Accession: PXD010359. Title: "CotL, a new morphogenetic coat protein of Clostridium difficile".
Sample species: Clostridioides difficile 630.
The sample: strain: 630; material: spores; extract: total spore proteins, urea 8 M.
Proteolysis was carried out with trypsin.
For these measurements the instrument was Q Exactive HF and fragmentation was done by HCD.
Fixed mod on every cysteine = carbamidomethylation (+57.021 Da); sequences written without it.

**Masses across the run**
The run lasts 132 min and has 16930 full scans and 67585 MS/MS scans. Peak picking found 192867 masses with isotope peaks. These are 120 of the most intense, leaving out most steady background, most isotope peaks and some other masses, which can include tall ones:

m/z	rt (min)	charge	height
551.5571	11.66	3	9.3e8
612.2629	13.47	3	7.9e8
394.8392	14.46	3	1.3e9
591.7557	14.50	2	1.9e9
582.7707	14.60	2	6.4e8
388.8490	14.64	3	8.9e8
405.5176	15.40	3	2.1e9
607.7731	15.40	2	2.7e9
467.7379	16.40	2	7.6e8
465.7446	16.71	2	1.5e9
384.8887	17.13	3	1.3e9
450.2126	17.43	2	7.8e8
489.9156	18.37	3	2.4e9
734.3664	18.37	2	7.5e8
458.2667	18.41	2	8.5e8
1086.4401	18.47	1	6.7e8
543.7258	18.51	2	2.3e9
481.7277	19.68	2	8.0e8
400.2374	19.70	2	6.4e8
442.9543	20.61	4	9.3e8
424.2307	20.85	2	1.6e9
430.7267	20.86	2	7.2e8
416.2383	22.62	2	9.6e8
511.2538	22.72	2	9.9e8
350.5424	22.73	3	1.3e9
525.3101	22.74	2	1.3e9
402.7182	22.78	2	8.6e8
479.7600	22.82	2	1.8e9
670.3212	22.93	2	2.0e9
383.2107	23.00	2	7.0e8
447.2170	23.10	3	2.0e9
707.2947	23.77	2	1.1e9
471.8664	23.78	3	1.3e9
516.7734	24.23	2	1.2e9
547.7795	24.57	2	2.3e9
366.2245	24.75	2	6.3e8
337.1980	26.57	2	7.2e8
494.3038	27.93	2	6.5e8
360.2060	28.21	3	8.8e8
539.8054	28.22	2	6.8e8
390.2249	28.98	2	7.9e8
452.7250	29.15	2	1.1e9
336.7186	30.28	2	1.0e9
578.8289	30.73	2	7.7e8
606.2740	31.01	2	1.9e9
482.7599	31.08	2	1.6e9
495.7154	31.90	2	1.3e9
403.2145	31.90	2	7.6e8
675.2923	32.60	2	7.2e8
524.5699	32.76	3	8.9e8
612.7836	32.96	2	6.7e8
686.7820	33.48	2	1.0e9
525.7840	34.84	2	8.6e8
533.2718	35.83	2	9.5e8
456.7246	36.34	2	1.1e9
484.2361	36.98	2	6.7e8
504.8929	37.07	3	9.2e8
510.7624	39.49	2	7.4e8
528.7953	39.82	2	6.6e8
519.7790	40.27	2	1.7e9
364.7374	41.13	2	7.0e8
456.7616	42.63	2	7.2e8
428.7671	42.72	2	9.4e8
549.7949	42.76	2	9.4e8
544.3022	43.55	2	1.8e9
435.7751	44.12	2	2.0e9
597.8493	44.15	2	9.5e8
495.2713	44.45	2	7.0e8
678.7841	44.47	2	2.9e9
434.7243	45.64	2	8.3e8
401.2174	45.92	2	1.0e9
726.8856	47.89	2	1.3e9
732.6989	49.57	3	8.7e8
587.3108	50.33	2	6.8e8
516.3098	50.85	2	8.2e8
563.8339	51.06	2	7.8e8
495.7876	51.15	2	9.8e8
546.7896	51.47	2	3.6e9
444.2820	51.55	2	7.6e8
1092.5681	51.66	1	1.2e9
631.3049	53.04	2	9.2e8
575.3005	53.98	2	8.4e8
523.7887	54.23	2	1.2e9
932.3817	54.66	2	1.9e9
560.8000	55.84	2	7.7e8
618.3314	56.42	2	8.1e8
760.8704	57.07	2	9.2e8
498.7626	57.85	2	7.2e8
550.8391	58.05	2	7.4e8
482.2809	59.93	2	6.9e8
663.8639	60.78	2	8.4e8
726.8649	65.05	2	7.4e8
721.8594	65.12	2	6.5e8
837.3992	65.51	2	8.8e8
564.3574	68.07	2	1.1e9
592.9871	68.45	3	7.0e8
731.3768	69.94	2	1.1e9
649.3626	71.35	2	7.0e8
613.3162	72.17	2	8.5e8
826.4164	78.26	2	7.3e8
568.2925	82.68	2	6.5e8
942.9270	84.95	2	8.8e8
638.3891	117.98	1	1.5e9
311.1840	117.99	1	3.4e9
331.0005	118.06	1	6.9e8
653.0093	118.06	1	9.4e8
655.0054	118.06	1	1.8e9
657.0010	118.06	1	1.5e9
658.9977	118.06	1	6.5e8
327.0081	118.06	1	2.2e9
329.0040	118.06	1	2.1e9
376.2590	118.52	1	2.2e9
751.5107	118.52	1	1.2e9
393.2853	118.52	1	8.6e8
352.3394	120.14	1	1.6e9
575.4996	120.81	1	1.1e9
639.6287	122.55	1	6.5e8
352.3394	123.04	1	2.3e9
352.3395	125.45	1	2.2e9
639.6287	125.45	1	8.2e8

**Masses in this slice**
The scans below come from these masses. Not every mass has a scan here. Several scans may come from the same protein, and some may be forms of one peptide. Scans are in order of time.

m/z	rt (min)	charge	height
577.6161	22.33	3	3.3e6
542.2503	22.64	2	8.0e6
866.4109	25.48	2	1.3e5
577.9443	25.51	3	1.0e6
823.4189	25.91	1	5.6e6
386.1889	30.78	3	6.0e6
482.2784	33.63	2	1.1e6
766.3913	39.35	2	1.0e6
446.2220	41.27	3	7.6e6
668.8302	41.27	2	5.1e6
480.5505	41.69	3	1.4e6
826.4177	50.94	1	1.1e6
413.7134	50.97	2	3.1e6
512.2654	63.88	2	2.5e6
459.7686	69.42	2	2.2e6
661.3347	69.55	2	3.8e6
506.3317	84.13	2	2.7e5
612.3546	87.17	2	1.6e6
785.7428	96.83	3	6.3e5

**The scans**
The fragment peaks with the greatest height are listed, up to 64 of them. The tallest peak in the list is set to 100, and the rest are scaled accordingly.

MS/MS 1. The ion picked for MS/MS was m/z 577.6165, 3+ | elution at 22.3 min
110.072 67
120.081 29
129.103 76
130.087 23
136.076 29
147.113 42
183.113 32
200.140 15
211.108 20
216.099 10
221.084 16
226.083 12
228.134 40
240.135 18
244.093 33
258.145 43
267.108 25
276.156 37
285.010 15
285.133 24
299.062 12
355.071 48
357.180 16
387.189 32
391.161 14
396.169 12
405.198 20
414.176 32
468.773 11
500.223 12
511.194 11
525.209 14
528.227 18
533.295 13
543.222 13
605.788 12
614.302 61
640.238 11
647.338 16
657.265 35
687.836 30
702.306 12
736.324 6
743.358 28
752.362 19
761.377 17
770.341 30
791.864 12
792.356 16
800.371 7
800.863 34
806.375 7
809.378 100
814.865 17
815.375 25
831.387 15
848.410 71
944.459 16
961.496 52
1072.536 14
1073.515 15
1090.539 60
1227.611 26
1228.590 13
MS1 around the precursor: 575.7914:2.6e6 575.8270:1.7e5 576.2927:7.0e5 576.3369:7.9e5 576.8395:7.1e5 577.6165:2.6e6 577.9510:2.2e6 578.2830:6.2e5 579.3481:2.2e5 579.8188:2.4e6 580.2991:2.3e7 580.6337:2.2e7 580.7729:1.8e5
What each peak is: 147.113 (y1 +K), 276.156 (y2 +E), 405.198 (y3 +E), 533.295 (y4 +K), 647.338 (y5 +N), 761.377 (y6 +N), 848.410 (y7 +S), 961.496 (y8 +I), 1090.539 (y9 +E), 1227.611 (y10 +H), 614.302 (y10 2+), 687.836 (y11 2+ +F), 752.362 (y12 2+ +E), 809.378 (y13 2+ +N), 228.134 (b2 +IN), 357.180 (b3 +E), 770.341 (b6 +FHE), 129.103 (y1-H2O), 130.087 (y1-NH3), 258.145 (y2-H2O), 387.189 (y3-H2O), 831.387 (y7-NH3), 944.459 (y8-NH3), 1072.536 (y9-H2O), 1073.515 (y9-NH3), 605.788 (y10-NH3 2+), 800.371 (y13-H2O 2+), 800.863 (y13-NH3 2+), 211.108 (b2-NH3), 200.140 (a2), 216.099 (NE-CO internal), 226.083 (NE-H2O internal), 244.093 (NE internal), 267.108 (HE internal), 285.133 (FH internal), 391.161 (NEF internal), 396.169 (EFH-H2O internal), 414.176 (EFH internal), 543.222 (EFHE internal), 110.072 (imm H), 120.081 (imm F)
Match: INEFHEISNNKEEK, secure, 99%

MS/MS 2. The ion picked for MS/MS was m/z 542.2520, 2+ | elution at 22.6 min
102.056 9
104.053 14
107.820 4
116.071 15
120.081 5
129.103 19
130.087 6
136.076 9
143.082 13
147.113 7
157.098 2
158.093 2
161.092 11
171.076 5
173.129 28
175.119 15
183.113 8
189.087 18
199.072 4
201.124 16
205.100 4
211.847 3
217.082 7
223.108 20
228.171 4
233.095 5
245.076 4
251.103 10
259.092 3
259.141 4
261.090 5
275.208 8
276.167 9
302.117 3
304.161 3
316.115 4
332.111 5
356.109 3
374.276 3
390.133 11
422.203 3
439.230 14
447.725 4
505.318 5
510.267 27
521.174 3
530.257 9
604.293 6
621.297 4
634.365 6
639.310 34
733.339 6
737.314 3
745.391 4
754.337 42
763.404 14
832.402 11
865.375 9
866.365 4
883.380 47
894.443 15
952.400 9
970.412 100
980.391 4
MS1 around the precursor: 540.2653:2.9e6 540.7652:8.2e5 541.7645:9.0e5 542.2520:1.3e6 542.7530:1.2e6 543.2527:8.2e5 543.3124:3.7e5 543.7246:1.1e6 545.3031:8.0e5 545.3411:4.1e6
What each peak is: 175.119 (y1 +R), 276.167 (y2 +T), 439.230 (y3 +Y), 510.267 (y4 +A), 639.310 (y5 +E), 754.337 (y6 +D), 883.380 (y7 +E), 970.412 (y8 +S), 201.124 (b2 +IS), 158.093 (y1-NH3), 259.141 (y2-NH3), 422.203 (y3-NH3), 621.297 (y5-H2O), 737.314 (y6-NH3), 865.375 (y7-H2O), 952.400 (y8-H2O), 183.113 (b2-H2O), 173.129 (a2), 189.087 (SE-CO internal), 199.072 (SE-H2O internal), 217.082 (SE internal), 245.076 (ED internal), 316.115 (DEA internal), 332.111 (SED internal), 102.056 (imm E), 136.076 (imm Y)
Match: ISEDEAYTR, secure, 99%

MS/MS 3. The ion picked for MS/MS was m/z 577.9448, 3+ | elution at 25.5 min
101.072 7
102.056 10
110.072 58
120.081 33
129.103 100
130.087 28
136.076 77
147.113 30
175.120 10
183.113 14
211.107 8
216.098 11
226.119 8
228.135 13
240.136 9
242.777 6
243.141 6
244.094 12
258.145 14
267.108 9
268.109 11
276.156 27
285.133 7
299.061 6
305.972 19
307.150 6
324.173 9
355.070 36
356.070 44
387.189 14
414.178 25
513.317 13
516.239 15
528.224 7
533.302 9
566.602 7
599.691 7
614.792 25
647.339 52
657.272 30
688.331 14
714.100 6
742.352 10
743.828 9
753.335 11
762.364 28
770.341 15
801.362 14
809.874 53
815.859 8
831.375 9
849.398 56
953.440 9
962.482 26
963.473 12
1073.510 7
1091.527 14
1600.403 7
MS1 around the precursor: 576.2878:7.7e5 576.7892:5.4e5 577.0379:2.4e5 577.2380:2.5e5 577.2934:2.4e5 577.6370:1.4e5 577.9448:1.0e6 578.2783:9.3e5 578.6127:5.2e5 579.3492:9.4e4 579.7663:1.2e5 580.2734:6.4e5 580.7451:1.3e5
Compared with scan 1, this peptide measures about 0.98 Da heavier. The peaks in common include that scan's b2, y1, y2 and y5. Shifted by that mass, divided by the ion's charge: that scan's y6 to 762.364, y7 to 849.398, y8 to 962.482, y9 to 1091.527, y10 2+ to 614.792.
What each peak is: 147.113 (y1 +K), 276.156 (y2 +E), 647.339 (y5 +NKE), 324.173 (y5 2+), 762.364 (y6 +N[+0.9840]), 849.398 (y7 +S), 962.482 (y8 +I), 1091.527 (y9 +E), 614.792 (y10 2+ +H), 688.331 (y11 2+ +F), 809.874 (y13 2+ +NE), 228.135 (b2 +IN), 129.103 (y1-H2O), 130.087 (y1-NH3), 258.145 (y2-H2O), 387.189 (y3-H2O), 1073.510 (y9-H2O), 801.362 (y13-NH3 2+), 211.107 (b2-NH3), 953.440 (b8-NH3), 216.098 (NE-CO internal), 244.094 (NE internal), 267.108 (HE internal), 285.133 (FH internal), 414.178 (EFH internal), 528.224 (NEFH internal), 102.056 (imm E), 110.072 (imm H), 120.081 (imm F)
Match: INEFHEISN[+0.9840]NKEEK, secure, 98%

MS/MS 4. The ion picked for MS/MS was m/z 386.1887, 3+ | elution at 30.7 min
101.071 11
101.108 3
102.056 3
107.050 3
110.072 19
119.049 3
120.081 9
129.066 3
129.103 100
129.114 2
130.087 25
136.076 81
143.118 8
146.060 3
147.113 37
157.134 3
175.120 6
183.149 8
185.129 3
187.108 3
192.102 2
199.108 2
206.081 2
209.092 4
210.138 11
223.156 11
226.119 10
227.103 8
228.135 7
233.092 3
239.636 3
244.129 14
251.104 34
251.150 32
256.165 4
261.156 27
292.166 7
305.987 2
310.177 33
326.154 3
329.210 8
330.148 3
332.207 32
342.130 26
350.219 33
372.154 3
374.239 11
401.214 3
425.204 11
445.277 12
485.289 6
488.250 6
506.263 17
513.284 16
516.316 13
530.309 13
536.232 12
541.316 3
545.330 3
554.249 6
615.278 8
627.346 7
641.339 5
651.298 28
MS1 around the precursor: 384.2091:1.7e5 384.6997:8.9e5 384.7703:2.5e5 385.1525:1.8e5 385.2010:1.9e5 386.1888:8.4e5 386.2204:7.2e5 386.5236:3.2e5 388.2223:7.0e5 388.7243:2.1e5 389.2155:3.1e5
What each peak is: 147.113 (y1 +K), 310.177 (y2 +Y), 425.204 (y3 +D), 554.249 (y4 +E), 651.298 (y5 +P), 326.154 (y5 2+), 506.263 (b4), 129.103 (y1-H2O), 130.087 (y1-NH3), 292.166 (y2-H2O), 536.232 (y4-H2O), 488.250 (b4-H2O), 251.104 (a2), 342.130 (PED internal), 101.108 (imm K), 102.056 (imm E), 136.076 (imm Y)
Match: DYKVPEDYK, probable, 95%
Probable co-eluting peptide: HLVYQAAINK (3+), giving 251.150 (b2), 261.156 (y2), 350.219 (b3), 374.239 (y3), 445.277 (y4), 513.284 (b4), 516.316 (y5), 641.339 (b5)

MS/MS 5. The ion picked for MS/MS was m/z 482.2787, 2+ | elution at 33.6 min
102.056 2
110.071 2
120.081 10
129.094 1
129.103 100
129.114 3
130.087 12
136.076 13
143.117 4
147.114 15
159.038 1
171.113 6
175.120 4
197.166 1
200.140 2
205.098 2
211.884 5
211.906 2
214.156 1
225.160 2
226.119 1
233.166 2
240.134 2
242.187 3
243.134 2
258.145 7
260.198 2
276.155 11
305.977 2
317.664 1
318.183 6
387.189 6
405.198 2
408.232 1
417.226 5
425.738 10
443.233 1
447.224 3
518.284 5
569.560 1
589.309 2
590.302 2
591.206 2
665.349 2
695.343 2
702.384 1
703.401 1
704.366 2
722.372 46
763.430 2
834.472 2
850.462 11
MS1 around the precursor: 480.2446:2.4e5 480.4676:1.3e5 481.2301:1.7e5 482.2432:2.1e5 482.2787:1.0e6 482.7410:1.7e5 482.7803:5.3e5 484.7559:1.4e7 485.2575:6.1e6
What each peak is: 147.114 (y1 +K), 276.155 (y2 +E), 405.198 (y3 +E), 518.284 (y4 +L), 665.349 (y5 +F), 722.372 (y6 +G), 850.462 (y7 +K), 425.738 (y7 2+), 242.187 (b2 +LK), 129.103 (y1-H2O), 130.087 (y1-NH3), 258.145 (y2-H2O), 387.189 (y3-H2O), 704.366 (y6-H2O), 417.226 (y7-NH3 2+), 225.160 (b2-NH3), 205.098 (GF internal), 243.134 (LE internal), 318.183 (GFL internal), 447.224 (GFLE internal), 102.056 (imm E), 120.081 (imm F)
Match: LKGFLEEK, secure, 99%

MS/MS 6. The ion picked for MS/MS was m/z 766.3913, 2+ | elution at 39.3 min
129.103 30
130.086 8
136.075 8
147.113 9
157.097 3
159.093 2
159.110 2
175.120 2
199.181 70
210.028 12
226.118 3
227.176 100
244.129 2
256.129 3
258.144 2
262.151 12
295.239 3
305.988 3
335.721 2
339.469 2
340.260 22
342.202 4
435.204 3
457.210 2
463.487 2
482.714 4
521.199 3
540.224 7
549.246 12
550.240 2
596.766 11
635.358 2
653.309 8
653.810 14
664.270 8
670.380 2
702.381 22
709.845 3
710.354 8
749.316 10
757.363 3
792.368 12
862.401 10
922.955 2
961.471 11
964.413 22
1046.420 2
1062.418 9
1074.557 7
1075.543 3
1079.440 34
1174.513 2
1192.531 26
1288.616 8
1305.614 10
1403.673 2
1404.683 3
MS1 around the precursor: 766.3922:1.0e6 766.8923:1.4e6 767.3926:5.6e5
What each peak is: 147.113 (y1 +K), 435.204 (y3 +CQ), 549.246 (y4 +N), 664.270 (y5 +D), 792.368 (y6 +K), 964.413 (y8 +GD), 482.714 (y8 2+), 1079.440 (y9 +D), 540.224 (y9 2+), 1192.531 (y10 +I), 596.766 (y10 2+), 1305.614 (y11 +I), 653.309 (y11 2+), 709.845 (y12 2+ +L), 227.176 (b2 +IL), 340.260 (b3 +I), 129.103 (y1-H2O), 130.086 (y1-NH3), 258.144 (y2-NH3), 1062.418 (y9-NH3), 1174.513 (y10-H2O), 199.181 (a2), 244.129 (DK internal), 342.202 (IID internal)
Match: ILIIDGDKDNCQK, secure, 99%

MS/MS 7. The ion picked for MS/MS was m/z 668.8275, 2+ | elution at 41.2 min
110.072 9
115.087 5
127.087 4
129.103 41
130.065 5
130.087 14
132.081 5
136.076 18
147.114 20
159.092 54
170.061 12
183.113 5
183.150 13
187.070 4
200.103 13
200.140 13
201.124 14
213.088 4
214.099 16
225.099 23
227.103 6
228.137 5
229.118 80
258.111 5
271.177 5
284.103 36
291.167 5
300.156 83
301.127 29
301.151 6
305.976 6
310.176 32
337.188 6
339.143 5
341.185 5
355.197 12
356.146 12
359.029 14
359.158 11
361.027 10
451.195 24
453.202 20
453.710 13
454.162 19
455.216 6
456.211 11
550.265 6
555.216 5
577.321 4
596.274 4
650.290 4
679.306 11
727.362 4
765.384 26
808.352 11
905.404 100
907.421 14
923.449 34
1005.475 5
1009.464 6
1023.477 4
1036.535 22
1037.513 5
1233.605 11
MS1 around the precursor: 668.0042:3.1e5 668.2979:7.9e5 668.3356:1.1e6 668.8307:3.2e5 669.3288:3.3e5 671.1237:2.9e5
What each peak is: 147.114 (y1 +K), 310.176 (y2 +Y), 765.384 (y6), 923.449 (y8 +GT), 1036.535 (y9 +L), 301.127 (b2 +WN), 129.103 (y1-H2O), 130.087 (y1-NH3), 453.710 (y8-NH3 2+), 284.103 (b2-NH3), 1009.464 (b9-H2O), 341.185 (PDK internal), 359.158 (DKD internal), 456.211 (PDKD internal), 136.076 (imm Y), 159.092 (imm W)
Match: WNLGTPDKDYK, secure, 99%

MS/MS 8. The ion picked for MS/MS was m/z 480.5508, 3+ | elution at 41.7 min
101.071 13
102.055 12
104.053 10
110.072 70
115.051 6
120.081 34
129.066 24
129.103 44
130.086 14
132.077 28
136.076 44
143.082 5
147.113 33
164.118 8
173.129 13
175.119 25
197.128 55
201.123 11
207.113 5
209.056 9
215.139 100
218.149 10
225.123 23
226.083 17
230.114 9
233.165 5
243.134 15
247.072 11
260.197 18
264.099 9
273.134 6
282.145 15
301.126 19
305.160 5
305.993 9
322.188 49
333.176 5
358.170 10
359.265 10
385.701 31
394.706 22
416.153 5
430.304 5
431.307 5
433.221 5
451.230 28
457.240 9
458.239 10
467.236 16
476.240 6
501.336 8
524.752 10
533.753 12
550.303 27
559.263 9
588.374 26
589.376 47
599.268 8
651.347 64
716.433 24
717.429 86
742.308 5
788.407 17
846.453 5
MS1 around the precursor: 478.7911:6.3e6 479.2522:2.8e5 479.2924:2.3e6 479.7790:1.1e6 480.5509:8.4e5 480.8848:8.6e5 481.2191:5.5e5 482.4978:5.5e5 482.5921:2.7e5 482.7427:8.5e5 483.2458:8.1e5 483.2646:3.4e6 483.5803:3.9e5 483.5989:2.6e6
What each peak is: 175.119 (y1 +R), 322.188 (y2 +F), 451.230 (y3 +E), 550.303 (y4 +V), 651.347 (y5 +T), 788.407 (y6 +H), 394.706 (y6 2+), 476.240 (y7 2+ +Y), 533.753 (y8 2+ +D), 599.268 (y9 2+ +M), 305.160 (y2-NH3), 433.221 (y3-H2O), 385.701 (y6-H2O 2+), 467.236 (y7-H2O 2+), 524.752 (y8-H2O 2+), 226.083 (b2-NH3), 101.071 (imm Q), 102.055 (imm E), 104.053 (imm M), 110.072 (imm H), 120.081 (imm F), 136.076 (imm Y)
Match: NQMDYHTVEFR, secure, 99%

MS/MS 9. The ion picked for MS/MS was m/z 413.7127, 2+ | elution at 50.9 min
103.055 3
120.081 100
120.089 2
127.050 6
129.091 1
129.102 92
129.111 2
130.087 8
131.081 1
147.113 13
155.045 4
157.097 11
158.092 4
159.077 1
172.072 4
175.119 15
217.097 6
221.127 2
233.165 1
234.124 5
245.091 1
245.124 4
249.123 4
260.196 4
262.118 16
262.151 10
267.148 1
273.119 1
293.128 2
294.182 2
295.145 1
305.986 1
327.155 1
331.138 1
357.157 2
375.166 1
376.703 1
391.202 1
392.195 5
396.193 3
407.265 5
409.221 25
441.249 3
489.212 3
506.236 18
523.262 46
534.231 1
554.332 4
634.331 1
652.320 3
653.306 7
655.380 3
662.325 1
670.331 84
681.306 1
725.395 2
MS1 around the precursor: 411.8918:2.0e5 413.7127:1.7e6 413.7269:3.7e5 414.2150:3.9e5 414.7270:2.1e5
What each peak is: 175.119 (y1 +R), 262.151 (y2 +S), 409.221 (y3 +F), 523.262 (y4 +N), 670.331 (y5 +F), 157.097 (b2 +GV), 158.092 (y1-NH3), 245.124 (y2-NH3), 392.195 (y3-NH3), 506.236 (y4-NH3), 653.306 (y5-NH3), 327.155 (y5-NH3 2+), 129.102 (a2), 234.124 (FN-CO internal), 262.118 (FN internal), 120.081 (imm F)
Match: GVFNFSR, secure, 99%

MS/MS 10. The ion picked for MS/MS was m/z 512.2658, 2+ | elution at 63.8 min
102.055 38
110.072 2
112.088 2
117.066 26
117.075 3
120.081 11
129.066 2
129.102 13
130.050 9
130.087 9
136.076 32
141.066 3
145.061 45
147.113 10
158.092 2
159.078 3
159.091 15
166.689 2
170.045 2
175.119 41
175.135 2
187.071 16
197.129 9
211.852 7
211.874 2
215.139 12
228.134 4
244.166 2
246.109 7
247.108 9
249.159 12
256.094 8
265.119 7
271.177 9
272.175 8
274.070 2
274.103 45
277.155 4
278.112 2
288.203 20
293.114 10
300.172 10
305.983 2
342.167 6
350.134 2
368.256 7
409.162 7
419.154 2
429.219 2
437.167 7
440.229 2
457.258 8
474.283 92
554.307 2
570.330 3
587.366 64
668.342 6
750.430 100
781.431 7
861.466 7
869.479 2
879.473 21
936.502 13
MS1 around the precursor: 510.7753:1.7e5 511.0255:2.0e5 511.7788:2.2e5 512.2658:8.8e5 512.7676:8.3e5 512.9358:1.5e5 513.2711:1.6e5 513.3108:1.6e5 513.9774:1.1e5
What each peak is: 175.119 (y1 +R), 288.203 (y2 +L), 474.283 (y3 +W), 587.366 (y4 +I), 750.430 (y5 +Y), 879.473 (y6 +E), 936.502 (y7 +G), 145.061 (b2 +SG), 274.103 (b3 +E), 437.167 (b4 +Y), 158.092 (y1-NH3), 271.177 (y2-NH3), 457.258 (y3-NH3), 861.466 (y6-H2O), 256.094 (b3-H2O), 419.154 (b4-H2O), 117.066 (a2), 246.109 (a3), 159.078 (GE-CO internal), 187.071 (GE internal), 249.159 (YI-CO internal), 265.119 (EY-CO internal), 272.175 (IW-CO internal), 277.155 (YI internal), 293.114 (EY internal), 300.172 (IW internal), 350.134 (GEY internal), 102.055 (imm E), 112.088 (imm R-NH3), 136.076 (imm Y), 159.091 (imm W)
Match: SGEYIWLR, secure, 99%

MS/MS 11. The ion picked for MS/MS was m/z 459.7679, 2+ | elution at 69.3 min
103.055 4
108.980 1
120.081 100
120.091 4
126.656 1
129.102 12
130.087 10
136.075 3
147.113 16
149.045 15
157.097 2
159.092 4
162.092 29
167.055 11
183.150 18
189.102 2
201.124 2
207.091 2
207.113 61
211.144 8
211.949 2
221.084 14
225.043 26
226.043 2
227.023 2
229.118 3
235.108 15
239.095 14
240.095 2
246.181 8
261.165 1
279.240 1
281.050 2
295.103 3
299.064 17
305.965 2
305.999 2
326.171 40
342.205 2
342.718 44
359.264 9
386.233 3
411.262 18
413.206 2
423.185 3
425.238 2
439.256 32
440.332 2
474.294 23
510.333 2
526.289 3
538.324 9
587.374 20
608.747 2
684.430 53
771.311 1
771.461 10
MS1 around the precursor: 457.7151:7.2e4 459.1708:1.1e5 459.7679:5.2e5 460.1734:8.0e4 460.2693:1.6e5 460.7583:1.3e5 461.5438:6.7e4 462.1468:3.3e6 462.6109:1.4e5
What each peak is: 147.113 (y1 +K), 246.181 (y2 +V), 359.264 (y3 +I), 474.294 (y4 +D), 587.374 (y5 +I), 684.430 (y6 +P), 342.718 (y6 2+), 771.461 (y7 +S), 386.233 (y7 2+), 235.108 (b2 +FS), 129.102 (y1-H2O), 130.087 (y1-NH3), 207.113 (a2), 183.150 (PI-CO internal), 201.124 (ID-CO internal), 211.144 (PI internal), 229.118 (ID internal), 326.171 (PID internal), 342.205 (IDI internal), 413.206 (SPID internal), 439.256 (PIDI internal), 538.324 (PIDIV internal), 120.081 (imm F)
Match: FSPIDIVK, secure, 99%

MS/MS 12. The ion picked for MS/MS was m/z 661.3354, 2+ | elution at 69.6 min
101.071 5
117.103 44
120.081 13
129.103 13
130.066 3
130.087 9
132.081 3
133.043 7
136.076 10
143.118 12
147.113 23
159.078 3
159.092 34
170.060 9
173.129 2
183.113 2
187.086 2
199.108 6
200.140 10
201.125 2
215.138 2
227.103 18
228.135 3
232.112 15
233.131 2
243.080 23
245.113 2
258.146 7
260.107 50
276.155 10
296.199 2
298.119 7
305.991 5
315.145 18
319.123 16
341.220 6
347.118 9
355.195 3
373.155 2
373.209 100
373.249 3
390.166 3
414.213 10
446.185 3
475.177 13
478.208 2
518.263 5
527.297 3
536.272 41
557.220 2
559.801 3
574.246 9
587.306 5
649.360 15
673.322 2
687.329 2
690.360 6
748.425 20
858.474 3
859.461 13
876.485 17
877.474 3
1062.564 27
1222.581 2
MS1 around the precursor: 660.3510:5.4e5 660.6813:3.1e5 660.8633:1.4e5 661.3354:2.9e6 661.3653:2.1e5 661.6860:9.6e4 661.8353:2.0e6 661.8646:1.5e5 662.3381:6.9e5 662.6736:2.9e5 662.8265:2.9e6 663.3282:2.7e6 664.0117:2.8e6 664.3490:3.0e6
What each peak is: 147.113 (y1 +K), 276.155 (y2 +E), 373.209 (y3 +P), 536.272 (y4 +Y), 649.360 (y5 +L), 748.425 (y6 +V), 876.485 (y7 +Q), 1062.564 (y8 +W), 260.107 (b2 +VC), 446.185 (b3 +W), 574.246 (b4 +Q), 673.322 (b5 +V), 129.103 (y1-H2O), 130.087 (y1-NH3), 258.146 (y2-H2O), 355.195 (y3-H2O), 518.263 (y4-H2O), 858.474 (y7-H2O), 859.461 (y7-NH3), 557.220 (b4-NH3), 232.112 (a2), 199.108 (PE-CO internal), 200.140 (QV-CO internal), 227.103 (PE internal), 228.135 (QV internal), 315.145 (WQ internal), 319.123 (CW-CO internal), 341.220 (QVL internal), 347.118 (CW internal), 390.166 (YPE internal), 414.213 (WQV internal), 475.177 (CWQ internal), 527.297 (WQVL internal), 101.071 (imm Q), 133.043 (imm C(cam)), 136.076 (imm Y), 159.092 (imm W)
Match: VCWQVLYPEK, secure, 99%

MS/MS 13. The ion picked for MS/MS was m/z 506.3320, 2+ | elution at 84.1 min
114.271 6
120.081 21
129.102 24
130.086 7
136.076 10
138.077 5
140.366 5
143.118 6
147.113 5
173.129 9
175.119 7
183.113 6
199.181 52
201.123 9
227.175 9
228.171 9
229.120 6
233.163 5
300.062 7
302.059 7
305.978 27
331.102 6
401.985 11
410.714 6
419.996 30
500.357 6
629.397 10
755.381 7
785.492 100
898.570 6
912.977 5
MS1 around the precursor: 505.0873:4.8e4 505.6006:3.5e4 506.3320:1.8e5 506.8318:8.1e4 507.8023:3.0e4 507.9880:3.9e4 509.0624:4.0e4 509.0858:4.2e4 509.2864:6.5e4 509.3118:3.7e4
What each peak is: 175.119 (y1 +R), 500.357 (y4 +VLL), 629.397 (y5 +E), 785.492 (y7 +GV), 898.570 (y8 +I), 227.175 (b2 +II), 199.181 (a2), 201.123 (VE-CO internal), 229.120 (VE internal)
Match: IIGVEVLLR, probable, 85%

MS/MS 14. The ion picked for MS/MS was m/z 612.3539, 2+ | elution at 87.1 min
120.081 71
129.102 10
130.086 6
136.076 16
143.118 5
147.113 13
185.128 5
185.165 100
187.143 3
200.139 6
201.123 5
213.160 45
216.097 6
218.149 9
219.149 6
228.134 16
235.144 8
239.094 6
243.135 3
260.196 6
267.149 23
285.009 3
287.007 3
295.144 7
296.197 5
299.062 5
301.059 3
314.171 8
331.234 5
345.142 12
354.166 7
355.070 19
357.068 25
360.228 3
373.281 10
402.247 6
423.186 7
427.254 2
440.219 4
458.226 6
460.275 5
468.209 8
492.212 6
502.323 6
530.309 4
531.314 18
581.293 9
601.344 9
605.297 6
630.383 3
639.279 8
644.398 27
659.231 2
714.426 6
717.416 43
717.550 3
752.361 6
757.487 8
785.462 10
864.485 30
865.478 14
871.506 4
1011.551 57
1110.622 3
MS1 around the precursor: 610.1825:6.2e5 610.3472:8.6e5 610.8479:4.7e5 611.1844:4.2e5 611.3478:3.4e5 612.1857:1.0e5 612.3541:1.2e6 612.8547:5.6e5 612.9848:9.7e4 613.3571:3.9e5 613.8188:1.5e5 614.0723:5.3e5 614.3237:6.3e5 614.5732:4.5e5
What each peak is: 147.113 (y1 +K), 260.196 (y2 +L), 373.281 (y3 +I), 502.323 (y4 +E), 630.383 (y5 +Q), 717.416 (y6 +S), 864.485 (y7 +F), 1011.551 (y8 +F), 1110.622 (y9 +V), 213.160 (b2 +LV), 360.228 (b3 +F), 129.102 (y1-H2O), 130.086 (y1-NH3), 185.165 (a2), 216.097 (SQ internal), 243.135 (EI internal), 267.149 (FF-CO internal), 295.144 (FF internal), 345.142 (SQE internal), 458.226 (SQEI internal), 492.212 (FSQE internal), 120.081 (imm F)
Match: LVFFSQEILK, secure, 99%

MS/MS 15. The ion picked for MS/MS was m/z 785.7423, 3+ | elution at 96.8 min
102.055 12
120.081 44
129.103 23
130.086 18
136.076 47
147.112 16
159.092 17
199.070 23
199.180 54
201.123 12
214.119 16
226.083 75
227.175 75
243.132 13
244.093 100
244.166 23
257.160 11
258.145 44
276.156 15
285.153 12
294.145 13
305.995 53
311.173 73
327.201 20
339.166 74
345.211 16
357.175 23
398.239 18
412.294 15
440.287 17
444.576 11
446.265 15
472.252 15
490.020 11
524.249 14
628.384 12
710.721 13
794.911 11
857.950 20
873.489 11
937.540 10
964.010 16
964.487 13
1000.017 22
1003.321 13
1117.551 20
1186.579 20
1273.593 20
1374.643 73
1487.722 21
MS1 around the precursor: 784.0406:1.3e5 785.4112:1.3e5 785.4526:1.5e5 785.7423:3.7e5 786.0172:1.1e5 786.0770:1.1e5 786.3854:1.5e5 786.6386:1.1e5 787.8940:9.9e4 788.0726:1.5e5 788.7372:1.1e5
What each peak is: 147.112 (y1 +K), 276.156 (y2 +E), 1186.579 (y9), 1273.593 (y10 +S), 1374.643 (y11 +T), 1487.722 (y12 +L), 964.010 (y17 2+), 244.093 (b2 +EN), 357.175 (b3 +L), 129.103 (y1-H2O), 130.086 (y1-NH3), 258.145 (y2-H2O), 226.083 (b2-H2O), 339.166 (b3-H2O), 524.249 (b6-H2O), 102.055 (a1), 199.180 (LL-CO internal), 214.119 (GGV internal), 227.175 (LL internal), 285.153 (AGGV internal), 327.201 (GGVL internal), 120.081 (imm F), 136.076 (imm Y)
Match: ENLAGGVLLLTSFEDKEYVEK picked at isotope +1, uncertain, 45%; else ENIAGGVLLLTSFEDKEYVEK picked at isotope +1, uncertain, 45%

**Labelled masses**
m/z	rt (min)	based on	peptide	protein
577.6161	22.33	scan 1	INEFHEISNNKEEK	pdcA
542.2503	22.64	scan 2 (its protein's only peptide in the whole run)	ISEDEAYTR	eutV (rests on one peptide)
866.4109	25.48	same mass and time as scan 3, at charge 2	INEFHEISN[+0.9840]NKEEK	pdcA
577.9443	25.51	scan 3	INEFHEISN[+0.9840]NKEEK	pdcA
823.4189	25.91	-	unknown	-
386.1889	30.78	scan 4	DYKVPEDYK	Nitroreductase-family protein (Q18AY4)
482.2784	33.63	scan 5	LKGFLEEK	Stage 0 sporulation protein A homolog (Q180B0)
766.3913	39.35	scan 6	ILIIDGDKDNCQK	Stage 0 sporulation protein A homolog (Q180B0)
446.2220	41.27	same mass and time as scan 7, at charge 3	WNLGTPDKDYK	Nitroreductase-family protein (Q18AY4)
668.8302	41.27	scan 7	WNLGTPDKDYK	Nitroreductase-family protein (Q18AY4)
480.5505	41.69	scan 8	NQMDYHTVEFR	pdcA
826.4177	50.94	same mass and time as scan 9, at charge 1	GVFNFSR	pdcA
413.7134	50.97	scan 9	GVFNFSR	pdcA
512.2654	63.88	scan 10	SGEYIWLR	pdcA
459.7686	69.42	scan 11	FSPIDIVK	pdcA
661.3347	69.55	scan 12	VCWQVLYPEK	pdcA
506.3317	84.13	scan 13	IIGVEVLLR	pdcA
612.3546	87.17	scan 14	LVFFSQEILK	pdcA
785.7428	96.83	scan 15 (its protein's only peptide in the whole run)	ENLAGGVLLLTSFEDKEYVEK picked at isotope +1 (I or L uncertain)	eutV (rests on one peptide)

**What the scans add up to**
- Scans 1, 3, 8, 9, 10, 11, 12, 13 and 14: 8 peptides of Diguanylate kinase signaling protein (pdcA, Q18C34). These scans cover residues 47-56, 126-146, 224-234, 239-246, 428-437, 475-483 and 613-620 of its 697 residues.
- Scans 2 and 15: 2 peptides of Stage 0 sporulation protein A homolog (eutV, Q187M2). These scans cover residues 72-92 and 158-166 of its 191 residues.
- Scans 4 and 7: 2 peptides of Nitroreductase-family protein (CD630_11250, Q18AY4). These scans cover residues 266-282 of its 289 residues.
- Scans 5 and 6: 2 peptides of Stage 0 sporulation protein A homolog (CD630_32650, Q180B0). These scans cover residues 5-25 of its 226 residues.